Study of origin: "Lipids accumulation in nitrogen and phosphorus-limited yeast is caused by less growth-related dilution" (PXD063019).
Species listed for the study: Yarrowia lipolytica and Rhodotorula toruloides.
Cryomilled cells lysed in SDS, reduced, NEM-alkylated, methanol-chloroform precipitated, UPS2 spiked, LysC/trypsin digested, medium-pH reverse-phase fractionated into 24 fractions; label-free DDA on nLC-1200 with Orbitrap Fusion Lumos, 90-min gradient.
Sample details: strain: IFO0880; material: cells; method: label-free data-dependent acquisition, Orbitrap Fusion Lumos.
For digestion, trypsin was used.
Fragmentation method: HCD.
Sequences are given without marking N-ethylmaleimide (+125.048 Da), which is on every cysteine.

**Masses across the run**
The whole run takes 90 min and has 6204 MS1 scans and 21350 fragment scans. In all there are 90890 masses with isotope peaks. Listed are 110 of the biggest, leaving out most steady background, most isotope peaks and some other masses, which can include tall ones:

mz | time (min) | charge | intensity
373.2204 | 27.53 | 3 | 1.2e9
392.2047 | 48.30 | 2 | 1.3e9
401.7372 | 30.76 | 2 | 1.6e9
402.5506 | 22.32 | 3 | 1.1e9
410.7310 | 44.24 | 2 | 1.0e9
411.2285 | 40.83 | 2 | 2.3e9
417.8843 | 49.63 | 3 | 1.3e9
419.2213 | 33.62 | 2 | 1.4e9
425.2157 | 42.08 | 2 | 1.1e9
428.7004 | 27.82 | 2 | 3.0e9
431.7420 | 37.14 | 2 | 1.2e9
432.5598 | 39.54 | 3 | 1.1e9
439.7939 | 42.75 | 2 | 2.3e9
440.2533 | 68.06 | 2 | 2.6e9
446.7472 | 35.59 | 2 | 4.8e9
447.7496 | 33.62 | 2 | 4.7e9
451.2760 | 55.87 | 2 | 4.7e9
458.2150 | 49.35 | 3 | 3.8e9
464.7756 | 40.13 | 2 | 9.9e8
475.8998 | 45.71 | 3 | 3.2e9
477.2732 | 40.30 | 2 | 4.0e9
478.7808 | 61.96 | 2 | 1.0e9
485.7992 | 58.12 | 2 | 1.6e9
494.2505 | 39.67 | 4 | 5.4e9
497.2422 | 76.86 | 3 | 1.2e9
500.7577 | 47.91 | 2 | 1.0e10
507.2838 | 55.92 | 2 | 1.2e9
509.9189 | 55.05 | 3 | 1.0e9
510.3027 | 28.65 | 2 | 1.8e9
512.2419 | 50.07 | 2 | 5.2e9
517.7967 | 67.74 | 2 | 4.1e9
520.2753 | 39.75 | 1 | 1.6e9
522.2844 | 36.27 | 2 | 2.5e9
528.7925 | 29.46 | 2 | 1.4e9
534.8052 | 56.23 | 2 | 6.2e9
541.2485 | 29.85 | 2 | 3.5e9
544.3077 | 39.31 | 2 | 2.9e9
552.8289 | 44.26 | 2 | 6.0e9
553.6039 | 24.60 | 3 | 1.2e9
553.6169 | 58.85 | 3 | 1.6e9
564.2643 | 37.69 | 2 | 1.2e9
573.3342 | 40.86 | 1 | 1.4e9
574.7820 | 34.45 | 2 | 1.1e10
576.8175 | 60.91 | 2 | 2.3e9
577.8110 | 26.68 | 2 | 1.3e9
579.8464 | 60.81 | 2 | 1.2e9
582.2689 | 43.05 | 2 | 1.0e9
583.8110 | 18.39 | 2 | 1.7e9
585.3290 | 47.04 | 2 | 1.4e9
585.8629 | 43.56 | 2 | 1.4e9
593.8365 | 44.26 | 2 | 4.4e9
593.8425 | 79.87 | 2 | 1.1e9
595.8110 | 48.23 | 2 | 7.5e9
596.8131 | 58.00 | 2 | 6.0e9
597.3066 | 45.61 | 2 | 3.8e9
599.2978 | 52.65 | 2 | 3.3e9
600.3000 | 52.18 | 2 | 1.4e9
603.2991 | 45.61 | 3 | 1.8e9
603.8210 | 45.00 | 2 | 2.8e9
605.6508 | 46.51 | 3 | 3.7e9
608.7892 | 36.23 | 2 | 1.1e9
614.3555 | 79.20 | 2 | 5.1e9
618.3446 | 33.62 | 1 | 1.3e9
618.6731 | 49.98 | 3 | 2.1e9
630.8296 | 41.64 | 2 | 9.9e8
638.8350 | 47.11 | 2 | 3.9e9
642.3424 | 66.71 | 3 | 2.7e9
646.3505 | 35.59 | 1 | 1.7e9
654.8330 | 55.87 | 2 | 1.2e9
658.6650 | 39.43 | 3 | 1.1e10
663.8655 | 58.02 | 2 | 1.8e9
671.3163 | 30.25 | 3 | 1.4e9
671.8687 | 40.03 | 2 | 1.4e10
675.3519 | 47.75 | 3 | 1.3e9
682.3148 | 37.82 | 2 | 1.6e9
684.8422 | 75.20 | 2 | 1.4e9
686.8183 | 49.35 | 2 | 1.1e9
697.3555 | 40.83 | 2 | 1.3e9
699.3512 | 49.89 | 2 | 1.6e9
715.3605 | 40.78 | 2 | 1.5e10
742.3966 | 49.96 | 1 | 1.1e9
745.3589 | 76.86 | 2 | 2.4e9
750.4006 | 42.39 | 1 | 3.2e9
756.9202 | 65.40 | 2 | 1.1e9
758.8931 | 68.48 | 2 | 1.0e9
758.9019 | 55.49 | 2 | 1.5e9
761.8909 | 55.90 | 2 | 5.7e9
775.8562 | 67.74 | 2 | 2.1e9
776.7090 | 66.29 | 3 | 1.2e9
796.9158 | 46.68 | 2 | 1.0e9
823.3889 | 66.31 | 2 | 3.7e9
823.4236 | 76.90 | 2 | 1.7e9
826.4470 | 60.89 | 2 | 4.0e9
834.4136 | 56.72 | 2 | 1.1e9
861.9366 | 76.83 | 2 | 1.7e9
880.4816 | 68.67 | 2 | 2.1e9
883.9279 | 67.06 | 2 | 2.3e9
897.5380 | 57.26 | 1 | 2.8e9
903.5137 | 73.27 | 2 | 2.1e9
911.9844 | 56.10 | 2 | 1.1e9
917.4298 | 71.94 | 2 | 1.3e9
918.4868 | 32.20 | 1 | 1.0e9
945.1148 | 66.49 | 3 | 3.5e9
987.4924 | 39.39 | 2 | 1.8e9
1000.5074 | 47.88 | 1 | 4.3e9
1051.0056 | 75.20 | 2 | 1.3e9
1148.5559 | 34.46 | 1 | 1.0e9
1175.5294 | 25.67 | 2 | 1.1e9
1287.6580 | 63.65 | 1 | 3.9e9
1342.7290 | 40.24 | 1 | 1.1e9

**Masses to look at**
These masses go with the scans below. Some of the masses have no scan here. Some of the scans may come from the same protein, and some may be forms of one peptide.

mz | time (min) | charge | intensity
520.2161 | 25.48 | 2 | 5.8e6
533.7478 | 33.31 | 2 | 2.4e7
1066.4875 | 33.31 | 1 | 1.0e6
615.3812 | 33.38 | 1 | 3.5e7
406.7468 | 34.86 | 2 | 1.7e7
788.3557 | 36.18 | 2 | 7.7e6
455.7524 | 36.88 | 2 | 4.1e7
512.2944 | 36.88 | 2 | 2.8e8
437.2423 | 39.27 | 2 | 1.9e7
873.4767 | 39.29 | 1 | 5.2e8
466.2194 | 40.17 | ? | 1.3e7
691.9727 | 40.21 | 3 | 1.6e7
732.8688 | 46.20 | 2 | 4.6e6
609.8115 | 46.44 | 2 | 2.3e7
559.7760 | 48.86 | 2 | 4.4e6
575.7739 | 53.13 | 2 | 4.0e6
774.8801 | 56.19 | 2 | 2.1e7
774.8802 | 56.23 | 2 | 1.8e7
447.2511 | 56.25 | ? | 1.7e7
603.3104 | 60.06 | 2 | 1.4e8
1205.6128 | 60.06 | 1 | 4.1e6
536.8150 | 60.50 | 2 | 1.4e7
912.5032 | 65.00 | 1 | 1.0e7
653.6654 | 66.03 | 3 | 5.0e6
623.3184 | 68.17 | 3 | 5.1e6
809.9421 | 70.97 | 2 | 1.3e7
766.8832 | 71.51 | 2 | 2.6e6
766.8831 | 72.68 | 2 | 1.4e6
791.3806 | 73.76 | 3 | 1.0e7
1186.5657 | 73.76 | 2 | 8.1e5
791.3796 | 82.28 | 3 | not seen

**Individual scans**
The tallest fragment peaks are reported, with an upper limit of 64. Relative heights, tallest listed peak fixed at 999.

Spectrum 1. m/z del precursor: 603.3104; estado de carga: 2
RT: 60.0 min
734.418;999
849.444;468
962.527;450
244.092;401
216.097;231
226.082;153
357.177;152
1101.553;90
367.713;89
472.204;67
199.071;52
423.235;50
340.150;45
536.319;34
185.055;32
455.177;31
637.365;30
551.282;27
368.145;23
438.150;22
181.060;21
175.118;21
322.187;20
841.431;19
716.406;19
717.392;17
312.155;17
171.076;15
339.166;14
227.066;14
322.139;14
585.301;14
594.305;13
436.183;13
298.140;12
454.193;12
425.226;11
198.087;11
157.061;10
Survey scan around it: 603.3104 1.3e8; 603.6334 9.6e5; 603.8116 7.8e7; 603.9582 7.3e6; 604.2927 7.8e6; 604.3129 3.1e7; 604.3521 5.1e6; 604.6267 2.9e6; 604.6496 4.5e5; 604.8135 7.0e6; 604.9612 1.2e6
Fragment assignments:
175.12 → y1
322.19 → y2
423.24 → y3
536.32 → y4
637.37 → y5
734.42 → y6
367.71 → y6++
849.44 → y7
425.23 → y7++
962.53 → y8
244.09 → b2
357.18 → b3
472.20 → b4
716.41 → y6-H2O
717.39 → y6-NH3
226.08 → b2-H2O
227.07 → b2-NH3
339.17 → b3-H2O
340.15 → b3-NH3
454.19 → b4-H2O
455.18 → b4-NH3
216.10 → a2
594.31 → parent-H2O++
ID: NELDPTLTFR (confidence 99%)

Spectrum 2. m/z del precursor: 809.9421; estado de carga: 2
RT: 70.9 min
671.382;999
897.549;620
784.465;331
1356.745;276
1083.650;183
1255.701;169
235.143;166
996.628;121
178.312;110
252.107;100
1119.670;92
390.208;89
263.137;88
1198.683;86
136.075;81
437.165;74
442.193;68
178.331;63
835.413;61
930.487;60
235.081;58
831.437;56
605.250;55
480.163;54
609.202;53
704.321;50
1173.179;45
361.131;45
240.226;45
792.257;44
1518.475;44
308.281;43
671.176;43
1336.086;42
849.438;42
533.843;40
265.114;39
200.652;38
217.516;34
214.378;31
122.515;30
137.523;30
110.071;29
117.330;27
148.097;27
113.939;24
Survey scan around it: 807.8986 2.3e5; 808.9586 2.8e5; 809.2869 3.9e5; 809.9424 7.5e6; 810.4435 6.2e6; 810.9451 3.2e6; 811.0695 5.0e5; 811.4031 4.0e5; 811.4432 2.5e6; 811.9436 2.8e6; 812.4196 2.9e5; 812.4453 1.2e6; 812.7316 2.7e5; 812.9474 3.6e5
Fragment assignments:
390.21 → y4
671.38 → y7
784.47 → y8
897.55 → y9
1083.65 → y11
1198.68 → y12
1255.70 → y13
1356.75 → y14
263.14 → b2
835.41 → b8
605.25 → b6-H2O
704.32 → b7-H2O
930.49 → b9-H2O
235.14 → a2
437.17 → internal YTGD
136.08 → immonium Y
ID: VYTGDSVLLPAIGSAR (confidence 99%)

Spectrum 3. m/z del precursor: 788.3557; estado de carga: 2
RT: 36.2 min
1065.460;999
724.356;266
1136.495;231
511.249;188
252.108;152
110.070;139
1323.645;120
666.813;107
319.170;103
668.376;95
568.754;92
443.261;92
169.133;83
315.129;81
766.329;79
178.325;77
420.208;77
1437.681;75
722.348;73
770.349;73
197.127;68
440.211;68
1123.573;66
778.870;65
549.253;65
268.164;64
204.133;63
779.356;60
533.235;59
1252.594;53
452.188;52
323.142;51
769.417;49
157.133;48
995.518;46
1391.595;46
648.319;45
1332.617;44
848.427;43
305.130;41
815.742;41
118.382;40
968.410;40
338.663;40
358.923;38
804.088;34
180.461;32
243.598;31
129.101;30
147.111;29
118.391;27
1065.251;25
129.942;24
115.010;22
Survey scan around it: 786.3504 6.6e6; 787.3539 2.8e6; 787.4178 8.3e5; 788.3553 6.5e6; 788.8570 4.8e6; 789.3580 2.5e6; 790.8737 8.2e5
Fragment assignments:
319.17 → y3
766.33 → y8
968.41 → y10
1065.46 → y11
533.24 → y11++
1136.50 → y12
568.75 → y12++
1332.62 → y14
666.81 → y14++
440.21 → b5
511.25 → b6
779.36 → parent-H2O++
169.13 → internal PV-CO
197.13 → internal PV
268.16 → internal PVA
ID: GADPVAPAMSTSGN(+0.98)GSR (confidence 85%); anything else (confidence 15%)

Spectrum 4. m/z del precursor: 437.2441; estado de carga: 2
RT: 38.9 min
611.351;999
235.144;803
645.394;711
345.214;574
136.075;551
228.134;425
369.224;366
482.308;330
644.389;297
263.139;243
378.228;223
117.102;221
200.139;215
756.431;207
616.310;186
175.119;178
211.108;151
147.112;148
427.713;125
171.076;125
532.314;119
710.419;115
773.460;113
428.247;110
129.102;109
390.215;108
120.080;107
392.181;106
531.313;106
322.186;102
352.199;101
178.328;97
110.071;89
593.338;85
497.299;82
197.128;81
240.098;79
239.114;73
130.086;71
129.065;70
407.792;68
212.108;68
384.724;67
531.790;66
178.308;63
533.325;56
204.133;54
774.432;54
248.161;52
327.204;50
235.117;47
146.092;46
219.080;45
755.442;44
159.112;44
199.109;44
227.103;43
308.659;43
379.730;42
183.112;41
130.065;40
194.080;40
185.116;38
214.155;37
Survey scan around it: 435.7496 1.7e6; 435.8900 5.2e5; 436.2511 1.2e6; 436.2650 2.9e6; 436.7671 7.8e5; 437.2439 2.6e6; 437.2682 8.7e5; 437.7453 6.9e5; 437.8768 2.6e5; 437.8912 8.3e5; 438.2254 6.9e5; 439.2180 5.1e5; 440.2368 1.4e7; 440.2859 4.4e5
Fragment assignments:
175.12 → y1
369.22 → y3
482.31 → y4
611.35 → y5
710.42 → y6
263.14 → b2
392.18 → b3
352.20 → y3-NH3
593.34 → y5-H2O
235.14 → a2
136.08 → immonium Y
ID: YVELPPR (confidence 98%)

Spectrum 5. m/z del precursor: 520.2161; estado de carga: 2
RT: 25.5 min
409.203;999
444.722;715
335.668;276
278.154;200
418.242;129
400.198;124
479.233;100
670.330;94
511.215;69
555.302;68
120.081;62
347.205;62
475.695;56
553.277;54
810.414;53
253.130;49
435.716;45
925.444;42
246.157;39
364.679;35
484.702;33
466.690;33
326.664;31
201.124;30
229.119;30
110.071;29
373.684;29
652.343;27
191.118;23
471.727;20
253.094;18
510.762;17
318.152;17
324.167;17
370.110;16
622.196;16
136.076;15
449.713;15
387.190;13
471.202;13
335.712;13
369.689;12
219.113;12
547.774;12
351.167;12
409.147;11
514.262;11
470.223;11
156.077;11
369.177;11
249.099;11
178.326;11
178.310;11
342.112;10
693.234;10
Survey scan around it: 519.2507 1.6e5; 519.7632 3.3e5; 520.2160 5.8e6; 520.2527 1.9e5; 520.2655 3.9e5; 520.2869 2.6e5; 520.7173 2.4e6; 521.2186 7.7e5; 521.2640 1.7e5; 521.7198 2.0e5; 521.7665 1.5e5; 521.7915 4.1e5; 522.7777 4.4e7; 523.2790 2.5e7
Fragment assignments: no ion series assigned
ID: not identified

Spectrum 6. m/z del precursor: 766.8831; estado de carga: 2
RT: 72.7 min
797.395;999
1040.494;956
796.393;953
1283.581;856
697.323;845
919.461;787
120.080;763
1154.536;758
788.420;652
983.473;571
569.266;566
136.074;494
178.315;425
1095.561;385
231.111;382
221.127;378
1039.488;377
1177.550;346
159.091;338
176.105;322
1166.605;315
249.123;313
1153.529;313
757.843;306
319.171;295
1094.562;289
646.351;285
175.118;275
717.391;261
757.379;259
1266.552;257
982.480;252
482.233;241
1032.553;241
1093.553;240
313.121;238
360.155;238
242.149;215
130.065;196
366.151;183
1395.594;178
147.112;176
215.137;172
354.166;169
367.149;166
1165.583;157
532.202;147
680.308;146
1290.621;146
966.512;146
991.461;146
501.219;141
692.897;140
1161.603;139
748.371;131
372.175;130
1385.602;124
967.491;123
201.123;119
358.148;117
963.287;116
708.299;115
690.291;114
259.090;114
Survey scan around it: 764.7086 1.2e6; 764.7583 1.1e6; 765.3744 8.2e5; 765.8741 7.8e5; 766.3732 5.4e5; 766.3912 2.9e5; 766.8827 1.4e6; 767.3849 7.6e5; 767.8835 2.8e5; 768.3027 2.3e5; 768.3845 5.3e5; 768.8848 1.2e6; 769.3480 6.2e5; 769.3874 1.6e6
Fragment assignments:
175.12 → y1
646.35 → y6
717.39 → y7
788.42 → y8
919.46 → y9
1032.55 → y10
1161.60 → y11
1290.62 → y12
372.18 → b3
501.22 → b4
354.17 → b3-H2O
215.14 → a2
ID: ELEEIMAASGDVIR (confidence 99%)

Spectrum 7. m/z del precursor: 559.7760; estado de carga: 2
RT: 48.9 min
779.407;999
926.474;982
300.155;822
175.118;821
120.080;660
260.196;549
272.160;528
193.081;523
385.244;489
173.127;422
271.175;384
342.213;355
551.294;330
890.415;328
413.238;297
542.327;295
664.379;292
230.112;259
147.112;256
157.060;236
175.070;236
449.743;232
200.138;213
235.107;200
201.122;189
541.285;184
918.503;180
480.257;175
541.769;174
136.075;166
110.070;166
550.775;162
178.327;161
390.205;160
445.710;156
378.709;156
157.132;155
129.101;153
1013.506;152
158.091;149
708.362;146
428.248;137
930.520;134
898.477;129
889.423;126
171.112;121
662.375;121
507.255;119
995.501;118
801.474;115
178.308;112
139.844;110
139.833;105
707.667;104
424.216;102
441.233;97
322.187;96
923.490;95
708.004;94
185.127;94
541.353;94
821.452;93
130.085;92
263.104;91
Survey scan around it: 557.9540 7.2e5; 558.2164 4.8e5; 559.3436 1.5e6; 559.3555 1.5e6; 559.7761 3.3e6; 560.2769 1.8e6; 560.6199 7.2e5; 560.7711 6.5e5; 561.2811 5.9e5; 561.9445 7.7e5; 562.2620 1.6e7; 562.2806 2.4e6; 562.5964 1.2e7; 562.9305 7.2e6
Fragment assignments:
193.08 → y2
230.11 → b2
480.26 → b4
551.29 → b5
664.38 → b6
779.41 → b7
390.21 → b7++
926.47 → b8
1013.51 → b9
507.26 → b9++
175.07 → y2-H2O
995.50 → b9-H2O
898.48 → a8
550.78 → parent-H2O++
300.16 → internal AID
322.19 → internal IHA
110.07 → immonium H
120.08 → immonium F
ID: TQIHAIDFSS (confidence 99%)

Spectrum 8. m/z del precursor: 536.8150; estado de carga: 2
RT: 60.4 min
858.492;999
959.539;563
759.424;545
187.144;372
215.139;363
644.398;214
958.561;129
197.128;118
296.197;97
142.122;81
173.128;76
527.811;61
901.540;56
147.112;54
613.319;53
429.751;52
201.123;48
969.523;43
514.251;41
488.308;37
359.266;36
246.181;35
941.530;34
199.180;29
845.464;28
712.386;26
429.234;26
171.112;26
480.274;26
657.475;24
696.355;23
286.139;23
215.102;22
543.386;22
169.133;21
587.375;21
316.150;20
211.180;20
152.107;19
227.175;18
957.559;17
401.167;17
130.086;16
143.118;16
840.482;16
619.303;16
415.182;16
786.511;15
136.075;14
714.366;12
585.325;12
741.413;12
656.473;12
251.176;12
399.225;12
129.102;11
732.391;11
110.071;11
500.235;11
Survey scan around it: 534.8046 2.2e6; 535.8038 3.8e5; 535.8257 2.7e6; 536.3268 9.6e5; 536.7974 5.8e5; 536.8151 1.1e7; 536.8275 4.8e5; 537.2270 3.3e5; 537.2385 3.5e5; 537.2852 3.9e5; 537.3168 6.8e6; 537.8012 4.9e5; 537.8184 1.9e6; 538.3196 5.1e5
Fragment assignments:
147.11 → y1
246.18 → y2
359.27 → y3
488.31 → y4
587.38 → y5
644.40 → y6
759.42 → y7
858.49 → y8
429.75 → y8++
959.54 → y9
480.27 → y9++
215.14 → b2
429.23 → b4
585.33 → b6
714.37 → b7
129.10 → y1-H2O
130.09 → y1-NH3
741.41 → y7-H2O
840.48 → y8-H2O
941.53 → y9-H2O
197.13 → b2-H2O
296.20 → b3-H2O
696.36 → b7-H2O
187.14 → a2
527.81 → parent-H2O++
173.13 → internal TV-CO
201.12 → internal TV
215.10 → internal VD
316.15 → internal TVD
399.23 → internal GVEL
401.17 → internal DGVE
ID: ITVDGVELVK (confidence 99%)
Probable second peptide in the scan: IGDEIVVVVK (2+), giving b2 171.11, b3 286.14, b4 415.18, y5 543.39, y6 656.47, y9 957.56

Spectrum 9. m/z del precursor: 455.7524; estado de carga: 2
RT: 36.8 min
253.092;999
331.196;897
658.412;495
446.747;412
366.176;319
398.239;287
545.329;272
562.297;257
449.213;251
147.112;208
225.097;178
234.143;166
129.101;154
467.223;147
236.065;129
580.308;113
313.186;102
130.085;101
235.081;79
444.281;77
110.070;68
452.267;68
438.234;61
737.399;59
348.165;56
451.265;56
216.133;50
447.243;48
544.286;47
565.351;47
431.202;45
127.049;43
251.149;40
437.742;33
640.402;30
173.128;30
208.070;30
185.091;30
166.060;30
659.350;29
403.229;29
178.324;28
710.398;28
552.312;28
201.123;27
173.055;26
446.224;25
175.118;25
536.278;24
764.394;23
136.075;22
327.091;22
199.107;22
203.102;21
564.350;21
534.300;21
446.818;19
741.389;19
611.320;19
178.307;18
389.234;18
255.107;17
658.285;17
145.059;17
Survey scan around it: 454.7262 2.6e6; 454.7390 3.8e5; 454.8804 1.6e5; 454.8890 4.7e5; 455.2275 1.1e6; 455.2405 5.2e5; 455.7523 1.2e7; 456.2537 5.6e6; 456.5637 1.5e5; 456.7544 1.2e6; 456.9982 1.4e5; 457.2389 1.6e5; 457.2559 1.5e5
Fragment assignments:
147.11 → y1
234.14 → y2
331.20 → y3
444.28 → y4
545.33 → y5
658.41 → y6
398.24 → y7++
253.09 → b2
366.18 → b3
467.22 → b4
580.31 → b5
764.39 → b7
129.10 → y1-H2O
130.09 → y1-NH3
216.13 → y2-H2O
313.19 → y3-H2O
640.40 → y6-H2O
389.23 → y7-H2O++
235.08 → b2-H2O
348.17 → b3-H2O
449.21 → b4-H2O
562.30 → b5-H2O
659.35 → b6-H2O
225.10 → a2
552.31 → a5
446.75 → parent-H2O++
447.24 → parent-NH3++
185.09 → internal PS
251.15 → internal HI
110.07 → immonium H
ID: DHITIPSK (confidence 99%)

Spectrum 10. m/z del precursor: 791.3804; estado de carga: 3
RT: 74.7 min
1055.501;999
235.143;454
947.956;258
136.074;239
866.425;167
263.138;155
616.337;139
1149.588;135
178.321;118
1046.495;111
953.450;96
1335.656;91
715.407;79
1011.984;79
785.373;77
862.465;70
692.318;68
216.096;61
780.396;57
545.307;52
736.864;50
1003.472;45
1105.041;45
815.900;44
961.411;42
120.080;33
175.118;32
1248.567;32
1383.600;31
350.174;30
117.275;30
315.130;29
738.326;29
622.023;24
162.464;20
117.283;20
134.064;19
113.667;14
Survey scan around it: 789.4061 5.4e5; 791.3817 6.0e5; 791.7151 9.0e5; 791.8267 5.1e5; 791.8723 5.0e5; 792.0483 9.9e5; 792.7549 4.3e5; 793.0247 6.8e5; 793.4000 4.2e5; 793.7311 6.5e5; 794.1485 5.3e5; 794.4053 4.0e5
Fragment assignments:
175.12 → y1
545.31 → y4
616.34 → y5
715.41 → y6
862.47 → y7
1149.59 → y10
1335.66 → y11
736.86 → y12++
815.90 → y14++
866.43 → y15++
947.96 → y16++
1011.98 → y17++
1055.50 → y18++
1105.04 → y19++
263.14 → b2
350.17 → b3
1003.47 → y17-NH3++
1046.50 → y18-H2O++
235.14 → a2
785.37 → parent-H2O+++
216.10 → internal SQ
120.08 → immonium F
136.07 → immonium Y
ID: YVSQYTASHWGTEFVAELQR (confidence 99%)

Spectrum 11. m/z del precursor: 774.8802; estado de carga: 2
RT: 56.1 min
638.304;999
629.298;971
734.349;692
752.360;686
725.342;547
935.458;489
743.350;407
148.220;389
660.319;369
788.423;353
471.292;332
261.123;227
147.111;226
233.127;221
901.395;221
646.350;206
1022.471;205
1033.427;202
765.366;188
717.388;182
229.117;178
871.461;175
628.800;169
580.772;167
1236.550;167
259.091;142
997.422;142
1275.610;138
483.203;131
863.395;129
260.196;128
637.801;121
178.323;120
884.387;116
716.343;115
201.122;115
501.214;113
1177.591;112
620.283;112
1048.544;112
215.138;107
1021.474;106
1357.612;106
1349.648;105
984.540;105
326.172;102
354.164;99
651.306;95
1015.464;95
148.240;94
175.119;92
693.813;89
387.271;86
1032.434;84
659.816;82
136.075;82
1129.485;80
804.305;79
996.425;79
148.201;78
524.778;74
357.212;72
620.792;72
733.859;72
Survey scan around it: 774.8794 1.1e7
Against scan 6, the neutral mass is about 15.99 Da heavier. The peaks in common include that scan's b4, y1, y6, y7 and y8. Moved by the same mass: scan 6's y9 to 935.46, y10 to 1048.54, y11 to 1177.59.
Fragment assignments:
175.12 → y1
387.27 → y3
646.35 → y6
717.39 → y7
788.42 → y8
935.46 → y9
1048.54 → y10
524.78 → y10++
1177.59 → y11
501.21 → b4
871.46 → y9-CH4SO
984.54 → y10-CH4SO
354.16 → b3-H2O
483.20 → b4-H2O
215.14 → a2
ID: ELEEIM(+15.99)AASGDVIR (confidence 99%)

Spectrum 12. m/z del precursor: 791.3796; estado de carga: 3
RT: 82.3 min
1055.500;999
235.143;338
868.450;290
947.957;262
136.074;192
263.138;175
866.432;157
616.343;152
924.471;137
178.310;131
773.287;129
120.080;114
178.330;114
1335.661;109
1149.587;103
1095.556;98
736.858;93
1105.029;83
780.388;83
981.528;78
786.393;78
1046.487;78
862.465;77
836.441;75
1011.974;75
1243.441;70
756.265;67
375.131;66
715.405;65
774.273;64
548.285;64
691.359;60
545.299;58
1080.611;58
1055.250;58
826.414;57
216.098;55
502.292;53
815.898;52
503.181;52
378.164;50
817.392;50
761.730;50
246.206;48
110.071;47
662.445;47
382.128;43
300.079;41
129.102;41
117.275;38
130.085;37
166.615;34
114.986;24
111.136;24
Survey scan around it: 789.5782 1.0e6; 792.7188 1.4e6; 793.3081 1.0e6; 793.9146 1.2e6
The same precursor as scan 10, but 8 min later. The peaks in common include that scan's y11, y12++, y14++, y15++, y16++, y17++, y18++ and y19++.
Fragment assignments:
545.30 → y4
616.34 → y5
715.41 → y6
862.47 → y7
1149.59 → y10
1335.66 → y11
736.86 → y12++
780.39 → y13++
815.90 → y14++
866.43 → y15++
947.96 → y16++
1011.97 → y17++
1055.50 → y18++
1105.03 → y19++
263.14 → b2
1046.49 → y18-H2O++
235.14 → a2
216.10 → internal SQ
378.16 → internal TEF
110.07 → immonium H
120.08 → immonium F
136.07 → immonium Y
ID: YVSQYTASHWGTEFVAELQR (confidence 99%)

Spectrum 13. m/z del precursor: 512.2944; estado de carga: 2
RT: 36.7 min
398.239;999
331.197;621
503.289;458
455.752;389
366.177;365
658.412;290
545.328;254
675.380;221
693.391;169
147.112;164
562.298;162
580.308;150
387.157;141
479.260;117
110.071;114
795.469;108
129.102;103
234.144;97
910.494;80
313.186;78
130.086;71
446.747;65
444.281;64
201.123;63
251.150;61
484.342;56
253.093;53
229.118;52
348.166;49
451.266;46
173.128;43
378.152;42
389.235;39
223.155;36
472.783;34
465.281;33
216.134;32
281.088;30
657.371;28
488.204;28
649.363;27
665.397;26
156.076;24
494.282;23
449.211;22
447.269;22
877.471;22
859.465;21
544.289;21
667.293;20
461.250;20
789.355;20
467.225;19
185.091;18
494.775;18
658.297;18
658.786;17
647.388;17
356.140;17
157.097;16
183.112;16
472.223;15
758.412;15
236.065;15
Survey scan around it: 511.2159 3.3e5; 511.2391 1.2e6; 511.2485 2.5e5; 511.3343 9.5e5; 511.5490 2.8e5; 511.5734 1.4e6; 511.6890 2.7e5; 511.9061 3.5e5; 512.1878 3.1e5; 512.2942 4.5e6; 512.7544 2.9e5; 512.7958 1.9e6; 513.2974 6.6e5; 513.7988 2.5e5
Against scan 9, the neutral mass is about 113.08 Da heavier. The two peak together, so the shorter may have broken off the longer in the ion source. The peaks in common include scan 9's y1, y2, y3, y4, y5, y6 and y7++. Shifted by that mass: that scan's b2 to 366.18 (b3 here), b3 to 479.26 (b4 here), b4 to 580.31 (b5 here), b5 to 693.39 (b6 here), b7 to 877.47 (b8 here).
Fragment assignments:
147.11 → y1
234.14 → y2
331.20 → y3
444.28 → y4
545.33 → y5
658.41 → y6
795.47 → y7
398.24 → y7++
910.49 → y8
455.75 → y8++
229.12 → b2
366.18 → b3
479.26 → b4
580.31 → b5
693.39 → b6
877.47 → b8
129.10 → y1-H2O
130.09 → y1-NH3
216.13 → y2-H2O
313.19 → y3-H2O
389.24 → y7-H2O++
446.75 → y8-H2O++
348.17 → b3-H2O
461.25 → b4-H2O
562.30 → b5-H2O
675.38 → b6-H2O
859.47 → b8-H2O
201.12 → a2
451.27 → a4
665.40 → a6
503.29 → parent-H2O++
157.10 → internal PS-CO
185.09 → internal PS
223.16 → internal HI-CO
251.15 → internal HI
253.09 → internal DH
465.28 → internal HITI
467.23 → internal DHIT
110.07 → immonium H
ID: IDHITIPSK (confidence 99%)

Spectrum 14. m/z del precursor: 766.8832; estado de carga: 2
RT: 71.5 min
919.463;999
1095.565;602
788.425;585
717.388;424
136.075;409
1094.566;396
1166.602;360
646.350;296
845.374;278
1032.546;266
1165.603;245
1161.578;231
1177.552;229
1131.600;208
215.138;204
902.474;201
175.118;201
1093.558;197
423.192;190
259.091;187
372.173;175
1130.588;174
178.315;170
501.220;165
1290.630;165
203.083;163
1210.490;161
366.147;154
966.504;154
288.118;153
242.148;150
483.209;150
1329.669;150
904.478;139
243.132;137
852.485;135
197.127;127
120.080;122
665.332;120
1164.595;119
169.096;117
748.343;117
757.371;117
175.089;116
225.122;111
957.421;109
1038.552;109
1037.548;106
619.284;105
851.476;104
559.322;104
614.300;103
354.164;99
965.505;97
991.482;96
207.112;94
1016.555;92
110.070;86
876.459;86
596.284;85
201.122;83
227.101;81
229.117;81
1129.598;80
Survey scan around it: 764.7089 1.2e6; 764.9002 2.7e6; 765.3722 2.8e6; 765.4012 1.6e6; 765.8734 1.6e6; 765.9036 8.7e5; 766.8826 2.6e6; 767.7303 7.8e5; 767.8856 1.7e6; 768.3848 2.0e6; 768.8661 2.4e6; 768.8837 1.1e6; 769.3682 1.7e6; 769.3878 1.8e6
The same precursor as scan 6. The peaks in common include that scan's y1, y6, y7, y8, y9, y10, y11 and y12.
Fragment assignments:
175.12 → y1
559.32 → y5
646.35 → y6
717.39 → y7
788.43 → y8
919.46 → y9
1032.55 → y10
1161.58 → y11
1290.63 → y12
243.13 → b2
372.17 → b3
501.22 → b4
614.30 → b5
225.12 → b2-H2O
354.16 → b3-H2O
483.21 → b4-H2O
596.28 → b5-H2O
215.14 → a2
ID: ELEEIMAASGDVIR (confidence 99%)

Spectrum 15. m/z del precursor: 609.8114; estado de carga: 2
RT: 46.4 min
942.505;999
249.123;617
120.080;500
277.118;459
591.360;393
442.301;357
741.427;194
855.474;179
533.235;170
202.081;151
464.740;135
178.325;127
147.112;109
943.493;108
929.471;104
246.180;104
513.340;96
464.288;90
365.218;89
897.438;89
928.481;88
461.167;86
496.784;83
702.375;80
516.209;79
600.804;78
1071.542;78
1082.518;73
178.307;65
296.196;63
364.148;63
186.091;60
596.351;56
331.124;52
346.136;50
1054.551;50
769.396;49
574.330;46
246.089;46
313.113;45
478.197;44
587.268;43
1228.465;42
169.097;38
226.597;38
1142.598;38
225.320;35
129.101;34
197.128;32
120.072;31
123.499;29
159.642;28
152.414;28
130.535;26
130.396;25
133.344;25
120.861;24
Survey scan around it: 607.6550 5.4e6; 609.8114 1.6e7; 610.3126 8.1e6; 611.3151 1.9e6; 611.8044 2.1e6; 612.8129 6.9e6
Fragment assignments:
147.11 → y1
246.18 → y2
442.30 → y4
513.34 → y5
741.43 → y7
855.47 → y8
942.51 → y9
1071.54 → y10
277.12 → b2
364.15 → b3
478.20 → b4
129.10 → y1-H2O
346.14 → b3-H2O
461.17 → b4-NH3
249.12 → a2
600.80 → parent-H2O++
169.10 → internal PA
197.13 → internal PV
202.08 → internal SN
246.09 → internal NM
296.20 → internal PVV
313.11 → internal ESN-H2O
331.12 → internal ESN
365.22 → internal PAPV
464.29 → internal PAPVV
120.08 → immonium F
ID: FESNMPAPVVK (confidence 99%)

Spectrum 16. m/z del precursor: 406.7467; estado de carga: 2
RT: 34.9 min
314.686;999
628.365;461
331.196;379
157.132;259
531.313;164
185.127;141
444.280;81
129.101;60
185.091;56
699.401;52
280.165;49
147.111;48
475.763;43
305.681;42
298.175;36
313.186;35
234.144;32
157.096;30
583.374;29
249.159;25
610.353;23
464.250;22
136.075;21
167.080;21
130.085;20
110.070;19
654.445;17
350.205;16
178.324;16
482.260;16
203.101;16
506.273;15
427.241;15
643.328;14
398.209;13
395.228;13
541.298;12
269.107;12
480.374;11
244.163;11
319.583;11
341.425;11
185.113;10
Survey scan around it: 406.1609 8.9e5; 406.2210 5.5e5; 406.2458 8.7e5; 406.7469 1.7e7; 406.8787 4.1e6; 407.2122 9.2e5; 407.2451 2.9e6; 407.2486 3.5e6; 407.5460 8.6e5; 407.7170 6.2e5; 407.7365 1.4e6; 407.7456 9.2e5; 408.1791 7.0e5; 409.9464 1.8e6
Fragment assignments:
147.11 → y1
234.14 → y2
331.20 → y3
444.28 → y4
531.31 → y5
628.37 → y6
314.69 → y6++
699.40 → y7
350.21 → y7++
185.13 → b2
129.10 → y1-H2O
130.09 → y1-NH3
313.19 → y3-H2O
610.35 → y6-H2O
305.68 → y6-H2O++
157.13 → a2
157.10 → internal PS-CO
167.08 → internal PS-H2O
185.09 → internal PS
280.17 → internal PSL-H2O
298.18 → internal PSL
395.23 → internal PSLP
482.26 → internal PSLPS
ID: LAPSLPSK (confidence 99%)

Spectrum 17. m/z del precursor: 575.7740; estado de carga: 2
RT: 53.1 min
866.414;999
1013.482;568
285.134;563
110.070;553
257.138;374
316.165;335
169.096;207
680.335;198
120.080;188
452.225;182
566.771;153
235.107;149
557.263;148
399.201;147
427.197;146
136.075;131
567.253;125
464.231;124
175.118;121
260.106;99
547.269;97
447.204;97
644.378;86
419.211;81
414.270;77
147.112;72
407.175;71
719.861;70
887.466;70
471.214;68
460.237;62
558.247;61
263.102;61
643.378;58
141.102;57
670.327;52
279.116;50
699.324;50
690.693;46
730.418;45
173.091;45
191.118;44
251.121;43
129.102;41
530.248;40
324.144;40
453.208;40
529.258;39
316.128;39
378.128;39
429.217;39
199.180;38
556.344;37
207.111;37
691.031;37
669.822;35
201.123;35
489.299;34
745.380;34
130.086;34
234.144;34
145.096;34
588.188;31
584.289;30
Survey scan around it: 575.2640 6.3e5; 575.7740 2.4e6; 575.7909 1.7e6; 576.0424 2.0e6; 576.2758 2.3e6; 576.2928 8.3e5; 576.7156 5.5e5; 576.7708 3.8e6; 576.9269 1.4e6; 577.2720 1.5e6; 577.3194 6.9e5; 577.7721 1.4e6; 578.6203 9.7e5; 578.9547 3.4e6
Fragment assignments:
175.12 → y1
452.23 → y3
567.25 → y4
680.34 → y5
866.41 → y6
1013.48 → y7
285.13 → b2
471.21 → b3
699.32 → b5
257.14 → a2
566.77 → parent-H2O++
110.07 → immonium H
120.08 → immonium F
136.08 → immonium Y
ID: HFWLDYNR (confidence 99%)

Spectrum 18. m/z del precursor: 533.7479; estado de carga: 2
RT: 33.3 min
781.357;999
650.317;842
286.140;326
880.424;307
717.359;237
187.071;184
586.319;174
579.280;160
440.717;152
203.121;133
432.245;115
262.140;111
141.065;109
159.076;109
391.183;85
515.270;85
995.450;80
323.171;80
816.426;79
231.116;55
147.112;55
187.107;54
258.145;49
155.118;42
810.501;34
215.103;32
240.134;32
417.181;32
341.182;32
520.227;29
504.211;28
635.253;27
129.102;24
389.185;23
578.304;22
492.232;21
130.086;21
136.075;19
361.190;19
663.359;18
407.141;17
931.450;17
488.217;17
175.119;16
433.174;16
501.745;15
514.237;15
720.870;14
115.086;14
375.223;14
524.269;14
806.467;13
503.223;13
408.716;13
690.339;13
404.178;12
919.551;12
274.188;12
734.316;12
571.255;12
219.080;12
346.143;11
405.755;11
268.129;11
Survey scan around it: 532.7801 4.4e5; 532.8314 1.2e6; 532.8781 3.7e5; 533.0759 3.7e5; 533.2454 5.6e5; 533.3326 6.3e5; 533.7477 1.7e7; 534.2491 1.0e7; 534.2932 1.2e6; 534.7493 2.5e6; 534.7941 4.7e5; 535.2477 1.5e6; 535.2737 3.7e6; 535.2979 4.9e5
Fragment assignments:
147.11 → y1
262.14 → y2
375.22 → y3
432.25 → y4
579.28 → y5
650.32 → y6
781.36 → y7
391.18 → y7++
880.42 → y8
440.72 → y8++
995.45 → y9
187.07 → b2
286.14 → b3
417.18 → b4
488.22 → b5
635.25 → b6
129.10 → y1-H2O
130.09 → y1-NH3
586.32 → y6-CH4SO
717.36 → y7-CH4SO
816.43 → y8-CH4SO
408.72 → y8-CH4SO++
931.45 → y9-CH4SO
268.13 → b3-H2O
571.26 → b6-CH4SO
159.08 → a2
258.15 → a3
389.19 → a4
187.11 → internal DV-CO
203.12 → internal VM-CO
215.10 → internal DV
219.08 → internal AM(+15.99)
231.12 → internal VM
346.14 → internal DVM
407.14 → internal MAM(+15.99)G
433.17 → internal M(+15.99)GID
ID: ADVMAM(+15.99)GIDK (confidence 99%)

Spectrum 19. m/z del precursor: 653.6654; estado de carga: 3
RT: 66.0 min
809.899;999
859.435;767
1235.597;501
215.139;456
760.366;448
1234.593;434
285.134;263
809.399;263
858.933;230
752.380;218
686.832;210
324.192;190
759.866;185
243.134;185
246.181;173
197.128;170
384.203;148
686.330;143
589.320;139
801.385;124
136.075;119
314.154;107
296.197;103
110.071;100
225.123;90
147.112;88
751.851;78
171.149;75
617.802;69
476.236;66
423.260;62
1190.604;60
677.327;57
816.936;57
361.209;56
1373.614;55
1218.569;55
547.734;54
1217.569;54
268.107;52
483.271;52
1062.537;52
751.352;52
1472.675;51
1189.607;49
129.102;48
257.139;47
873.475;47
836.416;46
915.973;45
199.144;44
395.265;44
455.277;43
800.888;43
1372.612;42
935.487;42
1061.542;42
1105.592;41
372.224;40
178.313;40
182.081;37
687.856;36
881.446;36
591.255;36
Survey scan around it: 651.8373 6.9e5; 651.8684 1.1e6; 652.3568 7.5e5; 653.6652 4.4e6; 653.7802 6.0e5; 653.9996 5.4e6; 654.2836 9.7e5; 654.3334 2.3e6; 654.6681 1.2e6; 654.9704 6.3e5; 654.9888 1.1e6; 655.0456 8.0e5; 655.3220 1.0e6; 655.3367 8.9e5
Fragment assignments:
147.11 → y1
246.18 → y2
361.21 → y3
476.24 → y4
589.32 → y5
752.38 → y6
1234.59 → y10
617.80 → y10++
686.33 → y11++
759.87 → y12++
809.40 → y13++
858.93 → y14++
243.13 → b2
129.10 → y1-H2O
1217.57 → y10-NH3
751.35 → y12-NH3++
800.89 → y13-NH3++
225.12 → b2-H2O
324.19 → b3-H2O
423.26 → b4-H2O
1061.54 → b9-H2O
1189.61 → b10-H2O
677.33 → b11-NH3++
215.14 → a2
171.15 → internal VV-CO
199.14 → internal VV
257.14 → internal FH-CO
285.13 → internal FH
384.20 → internal VFH
483.27 → internal VVFH
110.07 → immonium H
136.08 → immonium Y
686.83 → y11++ M+1
751.85 → y12-NH3++ M+1
1062.54 → b9-H2O M+1
1190.60 → b10-H2O M+1
1218.57 → y10-NH3 M+1
1235.60 → y10 M+1
ID: ELVVFHPEQQYLDDVK (confidence 99%)

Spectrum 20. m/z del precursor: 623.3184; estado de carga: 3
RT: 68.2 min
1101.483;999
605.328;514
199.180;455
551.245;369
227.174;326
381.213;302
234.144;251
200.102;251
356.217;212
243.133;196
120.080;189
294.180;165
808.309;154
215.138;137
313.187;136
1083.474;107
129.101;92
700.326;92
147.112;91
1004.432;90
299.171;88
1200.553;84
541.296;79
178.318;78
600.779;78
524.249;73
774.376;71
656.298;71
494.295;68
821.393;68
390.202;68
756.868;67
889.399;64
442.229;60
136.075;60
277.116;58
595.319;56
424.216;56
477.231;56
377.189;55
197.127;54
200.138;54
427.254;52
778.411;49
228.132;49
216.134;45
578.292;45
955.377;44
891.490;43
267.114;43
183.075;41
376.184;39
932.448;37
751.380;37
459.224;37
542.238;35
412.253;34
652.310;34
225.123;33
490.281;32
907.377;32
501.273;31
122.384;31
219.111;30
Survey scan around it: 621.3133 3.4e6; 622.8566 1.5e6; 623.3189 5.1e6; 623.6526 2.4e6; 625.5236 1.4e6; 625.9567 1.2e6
Fragment assignments: no ion series assigned
ID: no reliable match

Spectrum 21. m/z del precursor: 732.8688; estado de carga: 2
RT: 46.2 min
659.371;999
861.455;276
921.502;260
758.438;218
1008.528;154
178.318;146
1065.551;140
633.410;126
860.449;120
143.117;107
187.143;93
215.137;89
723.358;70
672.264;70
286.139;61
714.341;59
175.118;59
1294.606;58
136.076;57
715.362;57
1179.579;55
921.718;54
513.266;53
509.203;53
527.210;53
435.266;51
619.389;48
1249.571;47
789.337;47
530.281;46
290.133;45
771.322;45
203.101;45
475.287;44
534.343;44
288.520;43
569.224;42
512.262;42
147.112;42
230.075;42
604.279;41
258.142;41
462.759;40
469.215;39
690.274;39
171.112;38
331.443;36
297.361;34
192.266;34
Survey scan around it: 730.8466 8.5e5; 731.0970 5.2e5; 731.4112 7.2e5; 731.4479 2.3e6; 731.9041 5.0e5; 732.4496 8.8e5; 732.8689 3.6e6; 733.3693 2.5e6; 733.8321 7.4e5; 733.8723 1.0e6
Fragment assignments:
147.11 → y1
475.29 → y4
659.37 → y6
758.44 → y7
921.50 → y8
1008.53 → y9
1065.55 → y10
171.11 → b2
286.14 → b3
527.21 → b6-NH3
690.27 → b7-NH3
789.34 → b8-NH3
143.12 → a2
258.14 → a3
230.08 → internal DN
513.27 → internal PSSLQ
136.08 → immonium Y
ID: GLDNGSYVPSSLQK (confidence 99%)

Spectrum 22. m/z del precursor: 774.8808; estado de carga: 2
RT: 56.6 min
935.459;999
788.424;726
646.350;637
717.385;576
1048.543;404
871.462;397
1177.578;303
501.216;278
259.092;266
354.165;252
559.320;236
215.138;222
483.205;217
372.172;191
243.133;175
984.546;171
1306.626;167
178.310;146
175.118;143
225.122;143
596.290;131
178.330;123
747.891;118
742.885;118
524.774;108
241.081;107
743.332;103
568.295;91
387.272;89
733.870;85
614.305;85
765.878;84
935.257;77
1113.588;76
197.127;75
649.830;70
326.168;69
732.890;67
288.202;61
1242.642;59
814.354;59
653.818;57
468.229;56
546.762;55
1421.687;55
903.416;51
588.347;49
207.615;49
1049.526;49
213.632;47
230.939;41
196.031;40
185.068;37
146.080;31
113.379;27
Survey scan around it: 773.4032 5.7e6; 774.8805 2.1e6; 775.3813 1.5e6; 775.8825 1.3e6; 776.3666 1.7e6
The same precursor as scan 11. Recurring here: that scan's y3, y6, y7, y8, y9, y10, y10++ and y11.
Fragment assignments:
175.12 → y1
288.20 → y2
387.27 → y3
559.32 → y5
646.35 → y6
717.39 → y7
788.42 → y8
935.46 → y9
468.23 → y9++
1048.54 → y10
524.77 → y10++
1177.58 → y11
1306.63 → y12
653.82 → y12++
243.13 → b2
372.17 → b3
501.22 → b4
614.31 → b5
903.42 → b8
871.46 → y9-CH4SO
984.55 → y10-CH4SO
1113.59 → y11-CH4SO
225.12 → b2-H2O
354.17 → b3-H2O
483.21 → b4-H2O
596.29 → b5-H2O
743.33 → b6-H2O
814.35 → b7-H2O
215.14 → a2
742.89 → parent-CH4SO++
765.88 → parent-H2O++
241.08 → internal EE-H2O
259.09 → internal EE
ID: ELEEIM(+15.99)AASGDVIR (confidence 99%)

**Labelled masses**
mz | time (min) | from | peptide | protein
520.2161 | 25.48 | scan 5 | not assigned | -
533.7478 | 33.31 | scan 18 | ADVMAM(+15.99)GIDK | Isoleucine--tRNA ligase, cytoplasmic (A0A2T0AEL0)
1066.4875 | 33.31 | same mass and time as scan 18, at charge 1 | ADVMAM(+15.99)GIDK | Isoleucine--tRNA ligase, cytoplasmic (A0A2T0AEL0)
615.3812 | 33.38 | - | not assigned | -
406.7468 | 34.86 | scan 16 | LAPSLPSK | FGENESH: predicted gene_15.120 protein (A0A0K3CPS0)
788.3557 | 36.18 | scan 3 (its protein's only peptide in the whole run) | GADPVAPAMSTSGN(+0.98)GSR | Chromatin modification-related protein (A0A061B998) (rests on one peptide)
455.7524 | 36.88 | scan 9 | DHITIPSK | Isoleucine--tRNA ligase, cytoplasmic (A0A2T0AEL0)
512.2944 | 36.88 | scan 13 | IDHITIPSK | Isoleucine--tRNA ligase, cytoplasmic (A0A2T0AEL0)
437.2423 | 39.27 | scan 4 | YVELPPR | Isoleucine--tRNA ligase, cytoplasmic (A0A2T0AEL0)
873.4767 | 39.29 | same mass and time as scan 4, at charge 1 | YVELPPR | Isoleucine--tRNA ligase, cytoplasmic (A0A2T0AEL0)
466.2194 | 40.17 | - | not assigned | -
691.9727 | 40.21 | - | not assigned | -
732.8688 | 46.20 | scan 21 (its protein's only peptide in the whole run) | GLDNGSYVPSSLQK | ABC transporter (A0A2T0AHY5) (rests on one peptide)
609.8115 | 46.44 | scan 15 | FESNMPAPVVK | FGENESH: predicted gene_15.120 protein (A0A0K3CPS0)
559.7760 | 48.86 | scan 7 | TQIHAIDFSS | Very-long-chain 3-oxoacyl-CoA reductase (A0A2T0A433)
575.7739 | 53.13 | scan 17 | HFWLDYNR | Very-long-chain 3-oxoacyl-CoA reductase (A0A2T0A433)
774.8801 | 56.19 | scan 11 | ELEEIM(+15.99)AASGDVIR | Isoleucine--tRNA ligase, cytoplasmic (A0A2T0AEL0)
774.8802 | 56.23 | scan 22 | ELEEIM(+15.99)AASGDVIR | Isoleucine--tRNA ligase, cytoplasmic (A0A2T0AEL0)
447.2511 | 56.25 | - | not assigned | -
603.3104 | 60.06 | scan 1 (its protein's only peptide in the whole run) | NELDPTLTFR | Succinate dehydrogenase [ubiquinone] iron-sulfur subunit, mitochondrial (A0A061B326) (rests on one peptide)
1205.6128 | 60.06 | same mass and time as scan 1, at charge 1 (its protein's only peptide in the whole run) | NELDPTLTFR | Succinate dehydrogenase [ubiquinone] iron-sulfur subunit, mitochondrial (A0A061B326) (rests on one peptide)
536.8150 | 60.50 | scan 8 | ITVDGVELVK | Isoleucine--tRNA ligase, cytoplasmic (A0A2T0AEL0)
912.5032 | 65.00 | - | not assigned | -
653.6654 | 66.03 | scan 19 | ELVVFHPEQQYLDDVK | Isoleucine--tRNA ligase, cytoplasmic (A0A2T0AEL0)
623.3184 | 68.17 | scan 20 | not assigned | -
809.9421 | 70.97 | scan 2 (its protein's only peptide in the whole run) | VYTGDSVLLPAIGSAR | Putative Metallo-beta-lactamase domain protein (A0A0K3C9J1) (rests on one peptide)
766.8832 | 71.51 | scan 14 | ELEEIMAASGDVIR | Isoleucine--tRNA ligase, cytoplasmic (A0A2T0AEL0)
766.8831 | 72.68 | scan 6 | ELEEIMAASGDVIR | Isoleucine--tRNA ligase, cytoplasmic (A0A2T0AEL0)
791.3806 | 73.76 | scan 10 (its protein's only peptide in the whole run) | YVSQYTASHWGTEFVAELQR | alpha,alpha-trehalose-phosphate synthase (UDP-forming) (A0A2S9ZWM2) (rests on one peptide)
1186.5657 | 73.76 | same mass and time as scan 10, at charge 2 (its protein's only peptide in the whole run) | YVSQYTASHWGTEFVAELQR | alpha,alpha-trehalose-phosphate synthase (UDP-forming) (A0A2S9ZWM2) (rests on one peptide)
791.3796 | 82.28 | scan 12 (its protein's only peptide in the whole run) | YVSQYTASHWGTEFVAELQR | alpha,alpha-trehalose-phosphate synthase (UDP-forming) (A0A2S9ZWM2) (rests on one peptide)

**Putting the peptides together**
- Scans 4, 6, 8, 9, 11, 13, 14, 18, 19 and 22: 7 peptides of Isoleucine--tRNA ligase, cytoplasmic (AAT19DRAFT_13446, A0A2T0AEL0). These scans cover residues 121-130, 525-533, 890-905, 974-983, 991-997 and 1065-1078 of its 1117 residues.
- Scans 7 and 17: 2 peptides of Very-long-chain 3-oxoacyl-CoA reductase (AAT19DRAFT_16695, A0A2T0A433). These scans cover residues 122-131 and 315-322 of its 347 residues.
- Scans 15 and 16: 2 peptides of FGENESH: predicted gene_15.120 protein (FGENESH: predicted gene_15.120, A0A0K3CPS0). These scans cover residues 279-289 and 442-449 of its 796 residues.